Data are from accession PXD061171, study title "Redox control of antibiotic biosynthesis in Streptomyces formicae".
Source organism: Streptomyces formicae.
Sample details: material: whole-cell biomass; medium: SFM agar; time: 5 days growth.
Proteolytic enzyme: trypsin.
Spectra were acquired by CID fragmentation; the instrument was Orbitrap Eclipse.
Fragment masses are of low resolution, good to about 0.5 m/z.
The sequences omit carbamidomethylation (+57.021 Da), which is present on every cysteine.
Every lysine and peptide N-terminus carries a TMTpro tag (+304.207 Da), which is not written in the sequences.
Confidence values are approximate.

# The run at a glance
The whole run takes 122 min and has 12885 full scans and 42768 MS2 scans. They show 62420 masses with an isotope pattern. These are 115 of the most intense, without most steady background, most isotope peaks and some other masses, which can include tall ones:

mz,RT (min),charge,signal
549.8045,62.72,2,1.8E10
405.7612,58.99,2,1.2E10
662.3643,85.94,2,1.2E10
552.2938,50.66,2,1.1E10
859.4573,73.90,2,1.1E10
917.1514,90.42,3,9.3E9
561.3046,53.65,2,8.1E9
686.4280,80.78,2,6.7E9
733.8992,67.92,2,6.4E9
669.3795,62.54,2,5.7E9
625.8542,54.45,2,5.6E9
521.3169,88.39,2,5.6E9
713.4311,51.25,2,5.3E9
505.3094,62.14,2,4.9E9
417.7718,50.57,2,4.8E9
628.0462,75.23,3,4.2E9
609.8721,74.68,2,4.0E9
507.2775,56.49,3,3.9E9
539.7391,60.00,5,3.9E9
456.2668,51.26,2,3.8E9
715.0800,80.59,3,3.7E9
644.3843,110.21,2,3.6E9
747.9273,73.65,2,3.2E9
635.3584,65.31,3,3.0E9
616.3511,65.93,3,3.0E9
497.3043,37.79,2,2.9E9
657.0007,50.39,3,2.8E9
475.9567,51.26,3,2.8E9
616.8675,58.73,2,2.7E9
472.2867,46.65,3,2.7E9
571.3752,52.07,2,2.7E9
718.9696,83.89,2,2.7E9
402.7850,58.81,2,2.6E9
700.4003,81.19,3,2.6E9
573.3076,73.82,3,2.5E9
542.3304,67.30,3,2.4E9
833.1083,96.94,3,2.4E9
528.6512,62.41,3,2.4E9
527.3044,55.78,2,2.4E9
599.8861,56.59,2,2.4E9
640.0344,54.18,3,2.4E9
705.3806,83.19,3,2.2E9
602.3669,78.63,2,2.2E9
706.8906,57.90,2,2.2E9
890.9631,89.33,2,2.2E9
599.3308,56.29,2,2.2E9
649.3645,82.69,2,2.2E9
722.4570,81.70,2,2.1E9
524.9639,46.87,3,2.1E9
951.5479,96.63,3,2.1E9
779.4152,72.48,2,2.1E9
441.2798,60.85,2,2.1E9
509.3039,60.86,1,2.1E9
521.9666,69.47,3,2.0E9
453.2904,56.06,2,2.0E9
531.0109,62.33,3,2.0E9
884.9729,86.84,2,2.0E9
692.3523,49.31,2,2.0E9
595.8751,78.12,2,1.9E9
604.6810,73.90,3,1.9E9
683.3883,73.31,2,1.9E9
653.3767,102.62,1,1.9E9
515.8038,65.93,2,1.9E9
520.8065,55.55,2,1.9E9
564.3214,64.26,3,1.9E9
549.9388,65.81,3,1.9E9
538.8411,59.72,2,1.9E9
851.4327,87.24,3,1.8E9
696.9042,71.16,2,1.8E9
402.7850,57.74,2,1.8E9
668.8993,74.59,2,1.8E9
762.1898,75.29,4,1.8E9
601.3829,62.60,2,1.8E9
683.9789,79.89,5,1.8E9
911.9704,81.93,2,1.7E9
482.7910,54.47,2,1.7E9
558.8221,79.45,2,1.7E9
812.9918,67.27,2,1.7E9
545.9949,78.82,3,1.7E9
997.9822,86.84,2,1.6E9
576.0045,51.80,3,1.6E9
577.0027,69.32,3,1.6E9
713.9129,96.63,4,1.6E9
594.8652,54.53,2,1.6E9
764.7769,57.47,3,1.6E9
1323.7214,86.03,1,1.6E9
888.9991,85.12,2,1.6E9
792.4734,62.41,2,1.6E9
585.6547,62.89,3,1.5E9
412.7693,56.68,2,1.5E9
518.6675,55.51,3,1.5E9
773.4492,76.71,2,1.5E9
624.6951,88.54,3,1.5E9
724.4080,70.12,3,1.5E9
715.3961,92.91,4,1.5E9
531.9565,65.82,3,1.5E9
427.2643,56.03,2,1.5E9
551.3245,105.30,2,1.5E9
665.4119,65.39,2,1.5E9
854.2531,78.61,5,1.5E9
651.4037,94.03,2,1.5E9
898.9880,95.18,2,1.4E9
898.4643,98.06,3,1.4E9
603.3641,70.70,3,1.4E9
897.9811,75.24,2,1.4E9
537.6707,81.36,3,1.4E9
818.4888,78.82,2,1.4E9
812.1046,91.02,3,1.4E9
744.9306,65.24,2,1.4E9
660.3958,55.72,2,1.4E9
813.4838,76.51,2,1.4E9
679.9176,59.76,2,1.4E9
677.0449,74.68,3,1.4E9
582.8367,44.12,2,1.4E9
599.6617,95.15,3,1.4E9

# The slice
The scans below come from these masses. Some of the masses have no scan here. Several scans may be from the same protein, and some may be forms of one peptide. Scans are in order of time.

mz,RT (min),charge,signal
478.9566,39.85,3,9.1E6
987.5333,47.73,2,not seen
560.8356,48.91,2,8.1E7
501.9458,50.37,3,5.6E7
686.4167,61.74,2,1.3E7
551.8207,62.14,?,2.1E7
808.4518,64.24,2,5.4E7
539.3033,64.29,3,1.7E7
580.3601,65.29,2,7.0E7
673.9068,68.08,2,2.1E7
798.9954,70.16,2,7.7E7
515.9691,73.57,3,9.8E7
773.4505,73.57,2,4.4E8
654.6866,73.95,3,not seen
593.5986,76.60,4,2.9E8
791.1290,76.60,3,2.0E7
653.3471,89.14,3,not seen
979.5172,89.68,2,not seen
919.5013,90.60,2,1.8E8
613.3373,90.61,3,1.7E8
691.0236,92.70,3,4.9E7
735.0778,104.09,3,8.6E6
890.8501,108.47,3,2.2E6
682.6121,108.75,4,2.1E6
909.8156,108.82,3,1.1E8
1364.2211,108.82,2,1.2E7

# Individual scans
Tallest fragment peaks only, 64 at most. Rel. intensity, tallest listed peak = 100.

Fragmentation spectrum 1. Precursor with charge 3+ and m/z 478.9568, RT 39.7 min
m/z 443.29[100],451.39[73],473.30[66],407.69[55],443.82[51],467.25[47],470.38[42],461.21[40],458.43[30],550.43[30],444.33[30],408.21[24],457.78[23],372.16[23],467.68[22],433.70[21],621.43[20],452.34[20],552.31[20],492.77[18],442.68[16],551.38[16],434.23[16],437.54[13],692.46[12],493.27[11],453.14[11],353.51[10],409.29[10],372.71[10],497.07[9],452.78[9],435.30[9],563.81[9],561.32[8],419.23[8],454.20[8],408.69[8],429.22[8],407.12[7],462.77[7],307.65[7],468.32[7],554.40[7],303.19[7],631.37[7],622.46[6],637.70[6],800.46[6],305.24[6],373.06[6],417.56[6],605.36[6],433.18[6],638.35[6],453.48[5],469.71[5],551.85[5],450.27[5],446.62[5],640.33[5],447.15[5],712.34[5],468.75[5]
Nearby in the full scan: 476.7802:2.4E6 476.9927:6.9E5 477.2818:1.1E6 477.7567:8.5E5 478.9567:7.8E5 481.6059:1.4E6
Match: THAEAAVK
Confidence: 99%
From: Uncharacterized protein (KY5_5077, A0A291QF83)
Peaks accounted for:
443.29 b6++
451.39 y1
473.30 p-H2O+++
407.69 b5++
550.43 y2
372.16 b4++
621.43 y3
452.34 y1 isotope
492.77 b7++
434.23 y1-NH3 or b6-H2O++
692.46 y4
622.46 y3 isotope

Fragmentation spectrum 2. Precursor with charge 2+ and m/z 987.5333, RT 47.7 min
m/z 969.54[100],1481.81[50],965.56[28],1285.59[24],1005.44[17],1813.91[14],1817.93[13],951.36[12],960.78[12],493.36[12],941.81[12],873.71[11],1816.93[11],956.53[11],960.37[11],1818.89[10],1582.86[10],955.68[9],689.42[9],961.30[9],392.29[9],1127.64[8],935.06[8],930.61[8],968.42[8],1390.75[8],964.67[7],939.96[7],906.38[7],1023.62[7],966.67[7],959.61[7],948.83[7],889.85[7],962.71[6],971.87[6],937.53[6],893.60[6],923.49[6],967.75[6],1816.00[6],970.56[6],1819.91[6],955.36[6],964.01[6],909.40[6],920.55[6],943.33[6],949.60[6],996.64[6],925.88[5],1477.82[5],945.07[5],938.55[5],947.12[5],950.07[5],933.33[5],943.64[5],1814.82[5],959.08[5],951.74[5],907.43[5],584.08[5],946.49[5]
Match: STPVGTGTGAGTVSPGPAR
Confidence: 90%
From: Putative membrane protein (KY5_3624, A0A291QAJ4)
Peaks accounted for:
969.54 y11
1481.81 y17
1285.59 y15
1005.44 b8
493.36 b2
1582.86 y18
689.42 b4
392.29 b1
1127.64 y13
1390.75 b13
970.56 y11 isotope
1477.82 b14

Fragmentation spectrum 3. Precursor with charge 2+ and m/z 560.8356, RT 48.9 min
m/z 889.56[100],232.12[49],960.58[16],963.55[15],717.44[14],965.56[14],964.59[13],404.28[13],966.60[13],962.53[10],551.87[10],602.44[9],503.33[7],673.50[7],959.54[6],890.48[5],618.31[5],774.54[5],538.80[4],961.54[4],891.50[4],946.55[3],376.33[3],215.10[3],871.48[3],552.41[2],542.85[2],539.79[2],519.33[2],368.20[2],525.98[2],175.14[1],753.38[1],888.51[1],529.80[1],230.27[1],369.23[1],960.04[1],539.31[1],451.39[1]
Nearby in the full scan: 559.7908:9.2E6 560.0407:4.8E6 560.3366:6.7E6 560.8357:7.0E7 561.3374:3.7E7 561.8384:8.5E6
Match: VVVATDGR
Confidence: 99%
From: Multifunctional fusion protein (aroB, A0ABY3WTV9)
Peaks accounted for:
889.56 b6
232.12 y2
717.44 y7
404.28 b1
551.87 p-H2O++
602.44 b3
503.33 b2
673.50 b4
890.48 b6 isotope
618.31 y6
774.54 b5
946.55 b7
376.33 a1
215.10 y2-NH3
871.48 b6-H2O
175.14 y1

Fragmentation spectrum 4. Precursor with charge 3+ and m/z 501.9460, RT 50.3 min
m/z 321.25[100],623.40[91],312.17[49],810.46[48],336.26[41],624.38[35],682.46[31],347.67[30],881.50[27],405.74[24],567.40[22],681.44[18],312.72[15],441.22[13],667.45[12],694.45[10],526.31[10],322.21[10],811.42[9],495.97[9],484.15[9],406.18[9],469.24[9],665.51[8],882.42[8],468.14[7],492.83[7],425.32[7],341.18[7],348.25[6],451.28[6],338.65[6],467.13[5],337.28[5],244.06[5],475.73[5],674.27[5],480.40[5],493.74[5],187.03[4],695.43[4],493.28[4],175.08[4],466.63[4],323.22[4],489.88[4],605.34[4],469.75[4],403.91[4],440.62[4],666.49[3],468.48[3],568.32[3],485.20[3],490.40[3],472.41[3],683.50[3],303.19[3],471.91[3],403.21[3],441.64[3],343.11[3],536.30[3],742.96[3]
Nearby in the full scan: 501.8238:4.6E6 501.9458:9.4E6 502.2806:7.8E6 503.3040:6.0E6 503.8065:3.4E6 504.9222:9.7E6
Match: YVGGEAPTLHR
Confidence: 99%
From: Transcription-repair-coupling factor (mfd, A0A291QA05)
Peaks accounted for:
623.40 y5
312.17 y2
810.46 b5
347.67 y6++
881.50 b6
405.74 b5++
567.40 b2
681.44 b4
441.22 b6++ or y8++
694.45 y6
526.31 y4
811.42 b5 isotope
495.97 p-H2O+++
469.24 y9++
665.51 b10++
882.42 b6 isotope
425.32 y3
695.43 y6 isotope
175.08 y1
489.88 b7++
605.34 y5-H2O
568.32 b2 isotope

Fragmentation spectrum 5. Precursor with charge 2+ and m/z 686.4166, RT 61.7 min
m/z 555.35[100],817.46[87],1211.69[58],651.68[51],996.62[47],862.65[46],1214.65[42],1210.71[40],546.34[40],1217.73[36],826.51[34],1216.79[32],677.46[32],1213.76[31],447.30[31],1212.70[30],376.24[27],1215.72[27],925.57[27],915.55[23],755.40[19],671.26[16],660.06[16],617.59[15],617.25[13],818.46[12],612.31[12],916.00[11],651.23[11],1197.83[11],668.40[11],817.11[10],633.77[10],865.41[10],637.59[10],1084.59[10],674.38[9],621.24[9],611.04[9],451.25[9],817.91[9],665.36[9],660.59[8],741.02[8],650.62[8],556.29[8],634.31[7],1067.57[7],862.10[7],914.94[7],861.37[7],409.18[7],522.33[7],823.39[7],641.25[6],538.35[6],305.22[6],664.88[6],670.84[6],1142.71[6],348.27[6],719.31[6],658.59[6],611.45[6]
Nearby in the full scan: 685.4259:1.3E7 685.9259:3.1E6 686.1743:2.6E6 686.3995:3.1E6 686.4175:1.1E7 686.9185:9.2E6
Match: AAVAAEPAVLR
Confidence: 99%
From: SseB protein N-terminal domain-containing protein (KY5_1399c, A0A291Q4J0)
Peaks accounted for:
555.35 y5
817.46 b6
996.62 y10
546.34 b3
826.51 y8
677.46 p-H2O++
447.30 b2
376.24 b1
925.57 y9
755.40 y7
617.25 b4
1197.83 b10
1084.59 b9
556.29 y5 isotope
1067.57 b9-NH3
538.35 y5-NH3
348.27 a1

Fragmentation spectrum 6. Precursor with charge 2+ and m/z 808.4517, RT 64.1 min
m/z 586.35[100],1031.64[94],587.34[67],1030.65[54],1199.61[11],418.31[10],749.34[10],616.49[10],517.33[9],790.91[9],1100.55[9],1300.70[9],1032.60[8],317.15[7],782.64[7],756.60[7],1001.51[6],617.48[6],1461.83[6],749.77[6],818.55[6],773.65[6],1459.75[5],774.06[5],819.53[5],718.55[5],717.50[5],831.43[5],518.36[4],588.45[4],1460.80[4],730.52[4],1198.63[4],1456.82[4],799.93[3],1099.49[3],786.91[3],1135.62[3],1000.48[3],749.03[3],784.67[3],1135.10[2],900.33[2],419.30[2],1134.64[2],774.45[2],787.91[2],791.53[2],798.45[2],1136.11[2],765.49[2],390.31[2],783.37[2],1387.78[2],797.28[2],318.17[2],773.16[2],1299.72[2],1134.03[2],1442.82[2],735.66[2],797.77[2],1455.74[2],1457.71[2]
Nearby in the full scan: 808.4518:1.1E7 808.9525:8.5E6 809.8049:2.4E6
Match: LVVTTPDPGDAAR
Confidence: 99%
From: Methionine ABC transporter ATP-binding protein (KY5_4730, A0A291QDV1)
Peaks accounted for:
586.35 y6
1030.65 b7
418.31 b1
616.49 b3
517.33 b2
317.15 y3
818.55 b5
717.50 b4
1198.63 y12
1099.49 y11
1000.48 y10
419.30 b1 isotope
798.45 y8
390.31 a1
1299.72 b10

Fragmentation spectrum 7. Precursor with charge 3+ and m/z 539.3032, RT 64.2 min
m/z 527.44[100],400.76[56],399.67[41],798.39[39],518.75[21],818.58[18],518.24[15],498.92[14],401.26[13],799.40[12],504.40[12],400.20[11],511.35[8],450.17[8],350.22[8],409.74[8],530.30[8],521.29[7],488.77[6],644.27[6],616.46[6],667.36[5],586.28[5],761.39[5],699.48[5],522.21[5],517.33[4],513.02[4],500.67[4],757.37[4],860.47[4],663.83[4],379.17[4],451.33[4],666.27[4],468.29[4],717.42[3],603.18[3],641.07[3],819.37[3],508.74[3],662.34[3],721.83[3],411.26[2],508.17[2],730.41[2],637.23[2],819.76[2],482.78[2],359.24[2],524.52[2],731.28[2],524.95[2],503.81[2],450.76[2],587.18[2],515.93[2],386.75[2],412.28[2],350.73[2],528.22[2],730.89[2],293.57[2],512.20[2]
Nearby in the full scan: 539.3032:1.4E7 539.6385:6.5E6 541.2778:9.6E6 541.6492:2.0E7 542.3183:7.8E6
The same neutral mass as scan 6, in a different charge state and at about the same time. The peaks in common include that scan's b2, b3, b4, b5, y6 and y8.
Match: LVVTTPDPGDAAR
Confidence: 99%
From: Methionine ABC transporter ATP-binding protein (KY5_4730, A0A291QDV1)
Peaks accounted for:
399.67 y8++
798.39 y8
818.58 b5
799.40 y8 isotope
450.17 y9++
409.74 b5++
616.46 b3
586.28 y6
699.48 b4-H2O
517.33 b2
717.42 b4
587.18 y6 isotope

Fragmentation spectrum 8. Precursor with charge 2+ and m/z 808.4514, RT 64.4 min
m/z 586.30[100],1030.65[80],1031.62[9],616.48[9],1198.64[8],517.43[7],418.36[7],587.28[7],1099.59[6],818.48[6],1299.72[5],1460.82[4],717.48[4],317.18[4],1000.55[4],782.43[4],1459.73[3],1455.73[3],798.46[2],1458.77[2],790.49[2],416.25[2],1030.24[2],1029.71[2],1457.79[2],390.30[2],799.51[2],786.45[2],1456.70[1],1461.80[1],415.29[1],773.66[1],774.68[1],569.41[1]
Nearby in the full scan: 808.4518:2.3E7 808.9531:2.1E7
The same neutral mass as scan 7, in a different charge state and at about the same time. Recurring here: scan 7's b2, b3, b4, b5, y6 and y8.
Match: LVVTTPDPGDAAR
Confidence: 99%
From: Methionine ABC transporter ATP-binding protein (KY5_4730, A0A291QDV1)
Peaks accounted for:
586.30 y6
1030.65 b7
1031.62 b7 isotope
616.48 b3
1198.64 y12
517.43 b2
418.36 b1
587.28 y6 isotope
1099.59 y11
818.48 b5
1299.72 b10
717.48 b4
317.18 y3
1000.55 y10
798.46 y8
390.30 a1

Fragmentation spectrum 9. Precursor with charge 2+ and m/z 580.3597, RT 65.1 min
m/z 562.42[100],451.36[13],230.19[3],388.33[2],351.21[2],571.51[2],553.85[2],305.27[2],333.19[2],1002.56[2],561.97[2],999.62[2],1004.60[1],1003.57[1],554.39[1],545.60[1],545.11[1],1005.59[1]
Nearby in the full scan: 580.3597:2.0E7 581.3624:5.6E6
Match: GLPVISGGR
Confidence: 60%
From: Esterase/lipase/thioesterase family active site (KY5_5341, A0A291QF70), if the peptide is right
Peaks accounted for:
554.39 b3-H2O

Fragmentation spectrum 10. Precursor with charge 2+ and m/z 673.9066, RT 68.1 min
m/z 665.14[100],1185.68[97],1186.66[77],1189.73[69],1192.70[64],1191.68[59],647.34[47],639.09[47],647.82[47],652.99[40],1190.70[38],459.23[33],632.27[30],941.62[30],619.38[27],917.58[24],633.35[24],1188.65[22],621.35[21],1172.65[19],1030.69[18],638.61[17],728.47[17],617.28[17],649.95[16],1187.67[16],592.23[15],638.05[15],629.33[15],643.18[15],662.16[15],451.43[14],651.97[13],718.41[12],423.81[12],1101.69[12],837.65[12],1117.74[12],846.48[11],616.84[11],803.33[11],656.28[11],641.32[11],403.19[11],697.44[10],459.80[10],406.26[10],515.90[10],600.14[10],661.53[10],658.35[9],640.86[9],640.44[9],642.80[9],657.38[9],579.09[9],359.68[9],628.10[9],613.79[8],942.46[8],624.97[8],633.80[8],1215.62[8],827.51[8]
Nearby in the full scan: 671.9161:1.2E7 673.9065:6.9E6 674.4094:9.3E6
Match: TNVVQALAAR
Confidence: 99%
From: NADPH-dependent F420 reductase (KY5_2261c, A0A291Q6D1)
Peaks accounted for:
665.14 p-H2O++
941.62 y9
619.38 b3
917.58 b6
1172.65 b9
1030.69 b7
728.47 y7
629.33 y6
718.41 b4
1101.69 b8
846.48 b5
406.26 b1
942.46 y9 isotope
827.51 y8

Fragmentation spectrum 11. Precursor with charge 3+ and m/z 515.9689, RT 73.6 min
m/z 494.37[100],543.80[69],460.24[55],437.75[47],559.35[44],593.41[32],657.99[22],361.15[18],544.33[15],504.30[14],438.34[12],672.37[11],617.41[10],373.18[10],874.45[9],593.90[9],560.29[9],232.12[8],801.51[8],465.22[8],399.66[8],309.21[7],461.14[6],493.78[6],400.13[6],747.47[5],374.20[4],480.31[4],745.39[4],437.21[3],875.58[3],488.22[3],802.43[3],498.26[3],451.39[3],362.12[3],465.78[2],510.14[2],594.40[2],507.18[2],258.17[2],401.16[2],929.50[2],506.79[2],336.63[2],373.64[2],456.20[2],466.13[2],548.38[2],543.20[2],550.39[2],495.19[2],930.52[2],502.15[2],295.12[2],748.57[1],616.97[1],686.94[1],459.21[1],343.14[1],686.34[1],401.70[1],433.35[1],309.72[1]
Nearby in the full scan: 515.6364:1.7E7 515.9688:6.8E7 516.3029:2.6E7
Match: QALQELVVEGR
Confidence: 99%
From: HTH-type transcriptional repressor DasR (KY5_5358c, A0A291QFT6)
Peaks accounted for:
494.37 b6++
543.80 b7++
460.24 y4
437.75 b5++
559.35 y5
593.41 b8++
657.99 b9++
361.15 y3
504.30 b2
672.37 y6
617.41 b3
373.18 b4++
874.45 b5
560.29 y5 isotope
232.12 y2
801.51 y7
465.22 y8++
461.14 y4 isotope
745.39 b4
875.58 b5 isotope
802.43 y7 isotope
362.12 y3 isotope
929.50 y8
336.63 y6++
930.52 y8 isotope

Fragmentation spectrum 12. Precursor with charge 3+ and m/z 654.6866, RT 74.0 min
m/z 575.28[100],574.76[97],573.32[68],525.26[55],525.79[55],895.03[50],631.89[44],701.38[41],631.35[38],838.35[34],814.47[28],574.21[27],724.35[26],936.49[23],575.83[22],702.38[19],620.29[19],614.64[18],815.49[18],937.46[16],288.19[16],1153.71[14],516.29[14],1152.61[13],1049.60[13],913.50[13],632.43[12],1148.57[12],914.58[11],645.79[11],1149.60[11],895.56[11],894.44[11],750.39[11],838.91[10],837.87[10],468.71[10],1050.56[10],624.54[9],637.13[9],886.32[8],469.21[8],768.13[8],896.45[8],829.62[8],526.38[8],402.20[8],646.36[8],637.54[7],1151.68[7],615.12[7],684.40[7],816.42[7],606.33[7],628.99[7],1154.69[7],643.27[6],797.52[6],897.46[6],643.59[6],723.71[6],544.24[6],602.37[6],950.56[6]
Match: ACDVGEIVLQGNNIR
Confidence: 99%
From: Transcription-repair-coupling factor (mfd, A0A291QA05)
Peaks accounted for:
575.28 b8++
573.32 y5
525.26 b7++
701.38 y6
631.35 b9++
838.35 b13++
814.47 y7
574.21 y5 isotope
724.35 b11++
936.49 b6
702.38 y6 isotope
815.49 y7 isotope
937.46 b6 isotope
288.19 y2
516.29 y4
1049.60 b7
913.50 y8
1148.57 b8
894.44 b14++
750.39 b4
468.71 b6++
1050.56 b7 isotope
402.20 y3
684.40 y6-NH3
797.52 y7-NH3

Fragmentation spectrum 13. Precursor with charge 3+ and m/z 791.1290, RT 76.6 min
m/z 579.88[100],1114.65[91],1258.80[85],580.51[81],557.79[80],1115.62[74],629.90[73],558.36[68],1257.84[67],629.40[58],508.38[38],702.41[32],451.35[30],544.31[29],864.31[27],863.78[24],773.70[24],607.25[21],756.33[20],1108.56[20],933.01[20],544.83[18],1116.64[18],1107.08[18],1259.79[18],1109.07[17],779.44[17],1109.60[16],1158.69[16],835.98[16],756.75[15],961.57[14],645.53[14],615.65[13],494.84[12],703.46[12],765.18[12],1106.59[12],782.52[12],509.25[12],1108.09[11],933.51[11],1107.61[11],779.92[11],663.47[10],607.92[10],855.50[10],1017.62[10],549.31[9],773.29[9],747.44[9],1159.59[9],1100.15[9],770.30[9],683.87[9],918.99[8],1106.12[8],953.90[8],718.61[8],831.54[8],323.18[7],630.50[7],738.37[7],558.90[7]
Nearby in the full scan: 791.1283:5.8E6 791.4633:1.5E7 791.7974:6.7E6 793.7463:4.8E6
Match: RSDIVIVAVPWEGHGK
Confidence: 99%
From: NADPH-dependent F420 reductase (KY5_2261c, A0A291Q6D1)
Peaks accounted for:
579.88 b8++
1114.65 y7
557.79 y7++
1115.62 y7 isotope
1257.84 b9
629.40 b9++
508.38 y2
702.41 y4
451.35 y1
544.31 b7++
864.31 b13++
607.25 y8++
933.01 b14++
1158.69 b8
835.98 b12++
645.53 y3
494.84 b6++
703.46 y4 isotope
509.25 y2 isotope
663.47 b3
1017.62 y6
1159.59 b8 isotope
831.54 y5

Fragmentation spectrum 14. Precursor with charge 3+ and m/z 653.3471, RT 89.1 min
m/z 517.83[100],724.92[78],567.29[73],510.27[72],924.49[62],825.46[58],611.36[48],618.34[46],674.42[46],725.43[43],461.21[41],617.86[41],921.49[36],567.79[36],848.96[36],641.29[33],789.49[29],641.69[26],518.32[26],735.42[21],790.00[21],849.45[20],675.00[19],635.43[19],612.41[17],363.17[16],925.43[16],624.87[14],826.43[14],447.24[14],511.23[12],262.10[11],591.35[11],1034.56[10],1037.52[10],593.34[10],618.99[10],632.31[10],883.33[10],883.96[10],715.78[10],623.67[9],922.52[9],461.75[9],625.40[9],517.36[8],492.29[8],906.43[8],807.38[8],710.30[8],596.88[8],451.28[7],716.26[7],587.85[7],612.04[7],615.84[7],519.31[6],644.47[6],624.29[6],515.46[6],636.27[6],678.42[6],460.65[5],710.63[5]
Match: QSASGWLVDVTFTSR
Confidence: 99%
From: Protein-export membrane protein SecD (KY5_0190c, A0A291Q132)
Peaks accounted for:
517.83 b7++
724.92 b11++
567.29 b8++
510.27 y4
924.49 y8
825.46 y7
611.36 y5
674.42 b10++
921.49 b6
848.96 b13++
641.29 y11++
789.49 b12-H2O++
735.42 b5
363.17 y3
925.43 y8 isotope
624.87 b9++
826.43 y7 isotope
511.23 y4 isotope
262.10 y2
591.35 b3
1034.56 b7
1037.52 y9
593.34 y5-H2O
922.52 b6 isotope
492.29 a2 or y4-H2O
807.38 y7-H2O
710.30 y6
615.84 b9-H2O++
678.42 b4

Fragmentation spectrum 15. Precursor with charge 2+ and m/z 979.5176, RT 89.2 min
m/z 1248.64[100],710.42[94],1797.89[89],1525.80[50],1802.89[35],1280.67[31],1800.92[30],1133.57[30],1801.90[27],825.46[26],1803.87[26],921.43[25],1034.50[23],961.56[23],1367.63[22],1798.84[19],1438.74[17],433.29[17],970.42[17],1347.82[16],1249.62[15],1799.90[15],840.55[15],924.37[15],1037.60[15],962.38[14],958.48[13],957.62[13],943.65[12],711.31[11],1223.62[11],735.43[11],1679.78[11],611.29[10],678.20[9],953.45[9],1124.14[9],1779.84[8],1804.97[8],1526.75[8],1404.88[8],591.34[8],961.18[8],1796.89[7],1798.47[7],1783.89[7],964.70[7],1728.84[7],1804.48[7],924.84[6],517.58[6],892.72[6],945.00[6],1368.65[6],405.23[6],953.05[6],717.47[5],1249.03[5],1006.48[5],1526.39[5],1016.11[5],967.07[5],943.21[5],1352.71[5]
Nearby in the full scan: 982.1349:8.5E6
The same neutral mass as scan 14, in a different charge state and at about the same time. Shared peaks include scan 14's b5, b6, b7, y5, y6, y7, y8 and y9.
Match: QSASGWLVDVTFTSR
Confidence: 99%
From: Protein-export membrane protein SecD (KY5_0190c, A0A291Q132)
Peaks accounted for:
1248.64 b9
710.42 y6
1525.80 y14
1280.67 y11
1133.57 b8
825.46 y7
921.43 b6
1034.50 b7
1367.63 y12
1438.74 y13
433.29 b1
970.42 p-H2O++
1347.82 b10
924.37 y8
1037.60 y9
711.31 y6 isotope
1223.62 y10
735.43 b5
1679.78 b13-NH3
611.29 y5
591.34 b3
1783.89 b14
1368.65 y12 isotope
405.23 a1
717.47 b5-H2O
1006.48 a7

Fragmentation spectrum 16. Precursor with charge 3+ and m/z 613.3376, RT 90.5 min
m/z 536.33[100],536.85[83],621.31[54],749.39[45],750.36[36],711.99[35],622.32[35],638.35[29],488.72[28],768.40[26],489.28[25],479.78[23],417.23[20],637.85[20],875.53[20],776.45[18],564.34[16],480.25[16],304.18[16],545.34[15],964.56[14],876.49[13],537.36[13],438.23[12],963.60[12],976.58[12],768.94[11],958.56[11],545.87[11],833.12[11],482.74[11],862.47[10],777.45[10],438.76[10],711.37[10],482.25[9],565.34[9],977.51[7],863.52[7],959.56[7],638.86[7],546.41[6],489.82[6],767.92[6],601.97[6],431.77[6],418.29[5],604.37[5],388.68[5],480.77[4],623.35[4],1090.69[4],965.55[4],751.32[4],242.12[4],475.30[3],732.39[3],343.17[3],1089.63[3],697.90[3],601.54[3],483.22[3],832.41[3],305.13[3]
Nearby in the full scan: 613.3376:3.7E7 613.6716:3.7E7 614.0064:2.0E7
Match: GIADDVTLQGFLER
Confidence: 99%
From: S-adenosylhomocysteine deaminase, Methylthioadenosine deaminase (KY5_1475, A0A291Q4R5)
Peaks accounted for:
536.33 b8-H2O++
621.31 y5
749.39 y6
488.72 b7++
768.40 b12++
479.78 b7-H2O++
417.23 y3
637.85 b10++ or y11-H2O++
875.53 b6
776.45 b5
564.34 y4
304.18 y2
545.34 b8++
876.49 b6 isotope
438.23 b6++
963.60 y8
976.58 b7
958.56 b7-H2O
482.74 y8++
862.47 y7
777.45 b5 isotope
711.37 b11++
977.51 b7 isotope
863.52 y7 isotope
959.56 b7-H2O isotope
431.77 y7++
418.29 y3 isotope
604.37 y5-NH3
475.30 b2
732.39 y6-NH3
1089.63 b8
832.41 b13++

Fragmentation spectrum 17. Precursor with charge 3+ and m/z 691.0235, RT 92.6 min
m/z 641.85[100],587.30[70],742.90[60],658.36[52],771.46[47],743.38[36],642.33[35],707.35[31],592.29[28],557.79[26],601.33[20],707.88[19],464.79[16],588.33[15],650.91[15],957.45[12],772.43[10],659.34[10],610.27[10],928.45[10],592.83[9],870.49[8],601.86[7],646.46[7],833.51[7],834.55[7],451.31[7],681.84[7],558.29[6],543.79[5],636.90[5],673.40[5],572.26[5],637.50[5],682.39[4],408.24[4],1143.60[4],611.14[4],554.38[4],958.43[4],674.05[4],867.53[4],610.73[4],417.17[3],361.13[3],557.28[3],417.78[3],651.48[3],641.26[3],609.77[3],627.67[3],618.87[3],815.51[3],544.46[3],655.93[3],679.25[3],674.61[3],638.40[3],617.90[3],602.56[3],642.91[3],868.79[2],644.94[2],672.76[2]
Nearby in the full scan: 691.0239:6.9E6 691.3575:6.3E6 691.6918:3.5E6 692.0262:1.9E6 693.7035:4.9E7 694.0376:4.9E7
Match: HDEEIWSVLAPEWR
Confidence: 99%
From: N-acetyltransferase domain-containing protein (KY5_0925c, A0A291Q351)
Peaks accounted for:
641.85 b8-H2O++
587.30 y4
742.90 b10++
658.36 y5
771.46 y6
707.35 b9++
592.29 b7-H2O++
557.79 b6++
601.33 b7++
464.79 b5++
588.33 y4 isotope
650.91 b8++
957.45 y8
772.43 y6 isotope
659.34 y5 isotope
928.45 b5
870.49 y7
408.24 b4++
1143.60 y9
958.43 y8 isotope
361.13 y2
557.28 b2

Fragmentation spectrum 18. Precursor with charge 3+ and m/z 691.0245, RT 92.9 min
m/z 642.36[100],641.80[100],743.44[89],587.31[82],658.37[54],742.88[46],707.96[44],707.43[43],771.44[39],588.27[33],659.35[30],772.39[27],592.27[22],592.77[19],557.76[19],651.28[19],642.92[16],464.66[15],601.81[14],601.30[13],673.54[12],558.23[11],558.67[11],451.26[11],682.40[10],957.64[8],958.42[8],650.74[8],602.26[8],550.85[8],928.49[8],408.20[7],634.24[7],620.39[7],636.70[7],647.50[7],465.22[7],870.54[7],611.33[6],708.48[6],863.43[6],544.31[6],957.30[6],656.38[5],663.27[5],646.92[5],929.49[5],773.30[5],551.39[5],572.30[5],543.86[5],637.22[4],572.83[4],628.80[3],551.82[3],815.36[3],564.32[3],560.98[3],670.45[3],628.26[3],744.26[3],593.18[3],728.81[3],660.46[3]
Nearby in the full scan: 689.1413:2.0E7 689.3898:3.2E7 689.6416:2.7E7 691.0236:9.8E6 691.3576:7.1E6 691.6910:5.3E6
Same precursor as scan 17 and at about the same time. Shared peaks include that scan's b8++, b9++, b10++, y4, y5, y6, y7 and y8.
Match: HDEEIWSVLAPEWR
Confidence: 99%
From: N-acetyltransferase domain-containing protein (KY5_0925c, A0A291Q351)
Peaks accounted for:
641.80 b8-H2O++
587.31 y4
658.37 y5
742.88 b10++
707.43 b9++
771.44 y6
588.27 y4 isotope
659.35 y5 isotope
592.27 b7-H2O++
557.76 b6++
651.28 b8++
464.66 b5++
601.30 b7++
957.64 y8
928.49 b5
870.54 y7
929.49 b5 isotope

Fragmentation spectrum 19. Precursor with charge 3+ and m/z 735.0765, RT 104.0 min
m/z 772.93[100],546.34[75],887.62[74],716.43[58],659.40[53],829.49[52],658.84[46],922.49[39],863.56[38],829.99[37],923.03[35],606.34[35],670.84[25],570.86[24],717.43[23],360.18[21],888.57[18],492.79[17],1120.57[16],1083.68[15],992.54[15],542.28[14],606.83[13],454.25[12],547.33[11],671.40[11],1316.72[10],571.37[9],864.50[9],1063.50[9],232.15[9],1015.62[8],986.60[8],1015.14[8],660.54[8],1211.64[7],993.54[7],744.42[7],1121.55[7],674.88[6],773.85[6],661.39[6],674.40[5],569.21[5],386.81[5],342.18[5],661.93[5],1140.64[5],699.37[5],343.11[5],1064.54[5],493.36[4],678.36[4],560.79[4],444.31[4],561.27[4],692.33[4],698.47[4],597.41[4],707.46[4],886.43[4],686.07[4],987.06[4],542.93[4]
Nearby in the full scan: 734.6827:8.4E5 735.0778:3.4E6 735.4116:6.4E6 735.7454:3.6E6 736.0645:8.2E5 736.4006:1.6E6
Match: AAVLLDPVGAEFGLWQGR
Confidence: 99%
From: Putative glyoxalase/bleomycin resistance protein, dioxygenase superfamily (KY5_5014c, A0A291QEJ8)
Peaks accounted for:
772.93 y14++ or b13++
546.34 y4
887.62 b6
716.43 y6
659.40 y5
829.49 y15++ or b14++
658.84 y12++
922.49 b15++
863.56 y7
606.34 b10++
670.84 b11++
570.86 b9++
717.43 y6 isotope
360.18 y3
888.57 b6 isotope
1120.57 y10
1083.68 b8
992.54 y8
547.33 y4 isotope
1316.72 y12
864.50 y7 isotope
1063.50 y9
232.15 y2
986.60 b16++
1015.14 b17++
660.54 y5 isotope
1211.64 b10
993.54 y8 isotope
744.42 b12++
1121.55 y10 isotope
342.18 y3-H2O
661.93 b11-H2O++
1140.64 b9
699.37 y6-NH3
1064.54 y9 isotope
560.79 y10++
698.47 y6-H2O
597.41 b10-H2O++
707.46 y13-H2O++

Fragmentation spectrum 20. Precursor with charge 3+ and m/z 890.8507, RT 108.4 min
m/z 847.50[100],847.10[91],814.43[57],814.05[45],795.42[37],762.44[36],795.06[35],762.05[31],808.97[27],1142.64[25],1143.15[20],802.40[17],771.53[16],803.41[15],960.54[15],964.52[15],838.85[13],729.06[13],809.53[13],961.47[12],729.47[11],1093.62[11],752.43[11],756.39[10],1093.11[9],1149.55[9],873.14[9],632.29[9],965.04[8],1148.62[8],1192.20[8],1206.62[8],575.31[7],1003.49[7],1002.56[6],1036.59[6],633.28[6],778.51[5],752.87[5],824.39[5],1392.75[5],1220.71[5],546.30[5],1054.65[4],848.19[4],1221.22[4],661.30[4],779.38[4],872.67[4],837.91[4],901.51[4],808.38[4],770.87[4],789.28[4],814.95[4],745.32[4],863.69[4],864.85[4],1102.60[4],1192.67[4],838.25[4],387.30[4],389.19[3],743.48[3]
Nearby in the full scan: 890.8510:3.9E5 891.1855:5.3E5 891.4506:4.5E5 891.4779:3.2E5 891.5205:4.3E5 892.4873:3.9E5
Match: APAKDPWELPDVSGLVVGVL
Confidence: 90%
From: NADPH-dependent F420 reductase (KY5_2261c, A0A291Q6D1)
Peaks accounted for:
808.97 b9++
1142.64 b16++
964.52 b12++
752.43 b8++
1093.11 b15++
1148.62 y19++
1192.20 b17++
1220.71 b18++
546.30 b5++
1054.65 y11
387.30 y4
743.48 y8

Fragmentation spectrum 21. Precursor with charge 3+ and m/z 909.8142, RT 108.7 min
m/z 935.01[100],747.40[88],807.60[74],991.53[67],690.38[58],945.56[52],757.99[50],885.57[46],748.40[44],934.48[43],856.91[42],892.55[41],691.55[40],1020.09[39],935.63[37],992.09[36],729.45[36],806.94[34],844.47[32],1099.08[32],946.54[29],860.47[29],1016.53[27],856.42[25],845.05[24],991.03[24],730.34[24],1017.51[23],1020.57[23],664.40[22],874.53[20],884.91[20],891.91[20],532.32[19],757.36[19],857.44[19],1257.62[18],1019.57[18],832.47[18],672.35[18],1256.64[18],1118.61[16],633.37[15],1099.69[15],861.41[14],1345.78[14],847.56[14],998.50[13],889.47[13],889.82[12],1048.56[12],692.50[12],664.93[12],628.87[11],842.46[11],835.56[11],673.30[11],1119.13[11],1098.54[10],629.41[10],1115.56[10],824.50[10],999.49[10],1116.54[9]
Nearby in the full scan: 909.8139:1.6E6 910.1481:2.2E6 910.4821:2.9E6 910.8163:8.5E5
Match: DPWELPDVSGLVVGVLGGTGDQGR
Confidence: 99%
From: NADPH-dependent F420 reductase (KY5_2261c, A0A291Q6D1)
Peaks accounted for:
935.01 b15++
747.40 y8
991.53 b16++
690.38 y7
945.56 b5
748.40 y8 isotope
856.91 b13++
806.94 b12++
1099.08 b19++
946.54 b5 isotope
860.47 y9
1016.53 y11
664.40 y14++
891.91 y19++
532.32 y5
1019.57 b17++
832.47 b4
672.35 y7-H2O or b9++
1256.64 b8
633.37 y6
861.41 y9 isotope
847.56 b13-H2O++
842.46 y9-H2O
1115.56 y12

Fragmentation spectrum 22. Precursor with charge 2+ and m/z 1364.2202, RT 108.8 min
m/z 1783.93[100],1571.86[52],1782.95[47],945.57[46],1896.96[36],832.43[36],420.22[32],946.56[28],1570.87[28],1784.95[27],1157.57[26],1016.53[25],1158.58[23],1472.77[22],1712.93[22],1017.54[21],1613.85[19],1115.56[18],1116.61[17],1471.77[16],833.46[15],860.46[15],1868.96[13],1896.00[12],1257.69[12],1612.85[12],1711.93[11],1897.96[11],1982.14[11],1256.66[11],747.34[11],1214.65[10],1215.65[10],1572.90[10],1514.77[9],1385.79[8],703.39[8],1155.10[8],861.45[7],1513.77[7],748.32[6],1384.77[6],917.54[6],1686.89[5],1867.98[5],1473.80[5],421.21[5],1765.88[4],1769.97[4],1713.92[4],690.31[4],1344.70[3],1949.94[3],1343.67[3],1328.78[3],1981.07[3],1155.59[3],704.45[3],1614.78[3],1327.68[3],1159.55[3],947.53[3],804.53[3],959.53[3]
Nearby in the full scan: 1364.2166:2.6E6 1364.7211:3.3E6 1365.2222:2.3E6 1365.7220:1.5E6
The same neutral mass as scan 21, at another charge and at about the same time. The peaks in common include scan 21's b4, b5, b8, y7, y8, y9, y11 and y12.
Match: DPWELPDVSGLVVGVLGGTGDQGR
Confidence: 99%
From: NADPH-dependent F420 reductase (KY5_2261c, A0A291Q6D1)
Peaks accounted for:
1782.95 y19
945.57 b5
832.43 b4
420.22 b1
946.56 b5 isotope
1570.87 y17
1157.57 b7
1016.53 y11
1158.58 b7 isotope
1115.56 y12
1471.77 y16
833.46 b4 isotope
860.46 y9
1896.00 y20
1612.85 b12
1711.93 b13
1256.66 b8
747.34 y8
1214.65 y13
703.39 b3
861.45 y9 isotope
1513.77 b11
748.32 y8 isotope
1384.77 y15
917.54 a5
1867.98 b15
421.21 b1 isotope
1765.88 y19-NH3
690.31 y7
1344.70 b9 isotope
1343.67 b9
1981.07 b16
704.45 b3 isotope
1327.68 y14
804.53 a4
959.53 y10

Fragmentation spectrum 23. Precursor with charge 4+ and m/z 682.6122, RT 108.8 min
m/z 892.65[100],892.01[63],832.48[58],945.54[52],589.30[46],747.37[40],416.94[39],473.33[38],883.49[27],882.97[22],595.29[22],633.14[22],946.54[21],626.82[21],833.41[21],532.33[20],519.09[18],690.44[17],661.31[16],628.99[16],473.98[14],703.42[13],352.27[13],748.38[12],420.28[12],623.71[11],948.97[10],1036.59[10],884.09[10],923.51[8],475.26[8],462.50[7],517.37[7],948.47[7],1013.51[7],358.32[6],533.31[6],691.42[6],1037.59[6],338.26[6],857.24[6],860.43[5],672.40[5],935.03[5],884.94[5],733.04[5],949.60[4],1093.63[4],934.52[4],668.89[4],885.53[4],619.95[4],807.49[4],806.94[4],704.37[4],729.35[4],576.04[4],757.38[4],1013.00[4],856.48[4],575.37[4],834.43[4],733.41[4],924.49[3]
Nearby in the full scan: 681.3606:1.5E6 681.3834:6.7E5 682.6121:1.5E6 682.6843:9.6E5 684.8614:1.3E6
Same neutral mass as scan 21, at another charge and at about the same time. Recurring here: that scan's b12++, b13++, b15++, y5, y7, y8, y9 and y19++.
Match: DPWELPDVSGLVVGVLGGTGDQGR
Confidence: 90%
From: NADPH-dependent F420 reductase (KY5_2261c, A0A291Q6D1)
Peaks accounted for:
892.01 y19++
832.48 b4
945.54 b5
747.37 y8
416.94 b4++
473.33 b5++
882.97 y19-H2O++
946.54 b5 isotope
833.41 b4 isotope
532.33 y5
690.44 y7
628.99 b8++
703.42 b3
352.27 b3++
748.38 y8 isotope
420.28 b1
948.97 y20++
475.26 y4
517.37 b2
533.31 y5 isotope
691.42 y7 isotope
860.43 y9
934.52 b15++
806.94 b12++
704.37 b3 isotope
729.35 y8-H2O
1013.00 y21++
856.48 b13++

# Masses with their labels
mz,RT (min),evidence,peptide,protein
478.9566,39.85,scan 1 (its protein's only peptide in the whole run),THAEAAVK,Uncharacterized protein (A0A291QF83) (rests on one peptide)
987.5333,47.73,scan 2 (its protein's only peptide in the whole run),STPVGTGTGAGTVSPGPAR,Putative membrane protein (A0A291QAJ4) (rests on one peptide)
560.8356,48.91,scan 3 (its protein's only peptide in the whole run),VVVATDGR,aroB (rests on one peptide)
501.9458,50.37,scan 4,YVGGEAPTLHR,mfd
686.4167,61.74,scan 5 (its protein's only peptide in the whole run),AAVAAEPAVLR,SseB protein N-terminal domain-containing protein (A0A291Q4J0) (rests on one peptide)
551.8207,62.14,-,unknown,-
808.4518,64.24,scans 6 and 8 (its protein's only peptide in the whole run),LVVTTPDPGDAAR,Methionine ABC transporter ATP-binding protein (A0A291QDV1) (rests on one peptide)
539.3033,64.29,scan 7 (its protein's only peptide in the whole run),LVVTTPDPGDAAR,Methionine ABC transporter ATP-binding protein (A0A291QDV1) (rests on one peptide)
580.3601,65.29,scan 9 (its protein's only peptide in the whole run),GLPVISGGR (uncertain),"Esterase/lipase/thioesterase family active site (A0A291QF70), if the peptide is right (rests on one peptide)"
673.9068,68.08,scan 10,TNVVQALAAR,NADPH-dependent F420 reductase (A0A291Q6D1)
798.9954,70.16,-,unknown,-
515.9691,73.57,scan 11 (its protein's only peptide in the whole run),QALQELVVEGR,HTH-type transcriptional repressor DasR (A0A291QFT6) (rests on one peptide)
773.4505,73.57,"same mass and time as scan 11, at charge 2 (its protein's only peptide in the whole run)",QALQELVVEGR,HTH-type transcriptional repressor DasR (A0A291QFT6) (rests on one peptide)
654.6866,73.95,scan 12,ACDVGEIVLQGNNIR,mfd
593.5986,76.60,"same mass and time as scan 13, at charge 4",RSDIVIVAVPWEGHGK,NADPH-dependent F420 reductase (A0A291Q6D1)
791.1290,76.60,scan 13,RSDIVIVAVPWEGHGK,NADPH-dependent F420 reductase (A0A291Q6D1)
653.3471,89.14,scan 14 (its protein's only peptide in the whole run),QSASGWLVDVTFTSR,Protein-export membrane protein SecD (A0A291Q132) (rests on one peptide)
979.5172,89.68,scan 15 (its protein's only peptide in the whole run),QSASGWLVDVTFTSR,Protein-export membrane protein SecD (A0A291Q132) (rests on one peptide)
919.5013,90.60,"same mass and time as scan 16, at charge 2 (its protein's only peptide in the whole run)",GIADDVTLQGFLER,"S-adenosylhomocysteine deaminase, Methylthioadenosine deaminase (A0A291Q4R5) (rests on one peptide)"
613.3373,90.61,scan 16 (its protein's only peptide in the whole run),GIADDVTLQGFLER,"S-adenosylhomocysteine deaminase, Methylthioadenosine deaminase (A0A291Q4R5) (rests on one peptide)"
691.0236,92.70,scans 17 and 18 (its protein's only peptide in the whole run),HDEEIWSVLAPEWR,N-acetyltransferase domain-containing protein (A0A291Q351) (rests on one peptide)
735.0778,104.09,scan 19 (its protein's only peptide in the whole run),AAVLLDPVGAEFGLWQGR,"Putative glyoxalase/bleomycin resistance protein, dioxygenase superfamily (A0A291QEJ8) (rests on one peptide)"
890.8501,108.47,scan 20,APAKDPWELPDVSGLVVGVL,NADPH-dependent F420 reductase (A0A291Q6D1)
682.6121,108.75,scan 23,DPWELPDVSGLVVGVLGGTGDQGR,NADPH-dependent F420 reductase (A0A291Q6D1)
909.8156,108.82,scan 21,DPWELPDVSGLVVGVLGGTGDQGR,NADPH-dependent F420 reductase (A0A291Q6D1)
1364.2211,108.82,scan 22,DPWELPDVSGLVVGVLGGTGDQGR,NADPH-dependent F420 reductase (A0A291Q6D1)

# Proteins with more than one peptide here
- Scans 4 and 12: 2 peptides of Transcription-repair-coupling factor (mfd, A0A291QA05). These scans cover residues 560-570 and 1098-1112 of its 1176 residues.
- Scans 10, 13, 20, 21, 22 and 23: 4 peptides of NADPH-dependent F420 reductase (KY5_2261c, A0A291Q6D1). These scans cover residues 18-45, 90-105 and 190-199 of its 242 residues.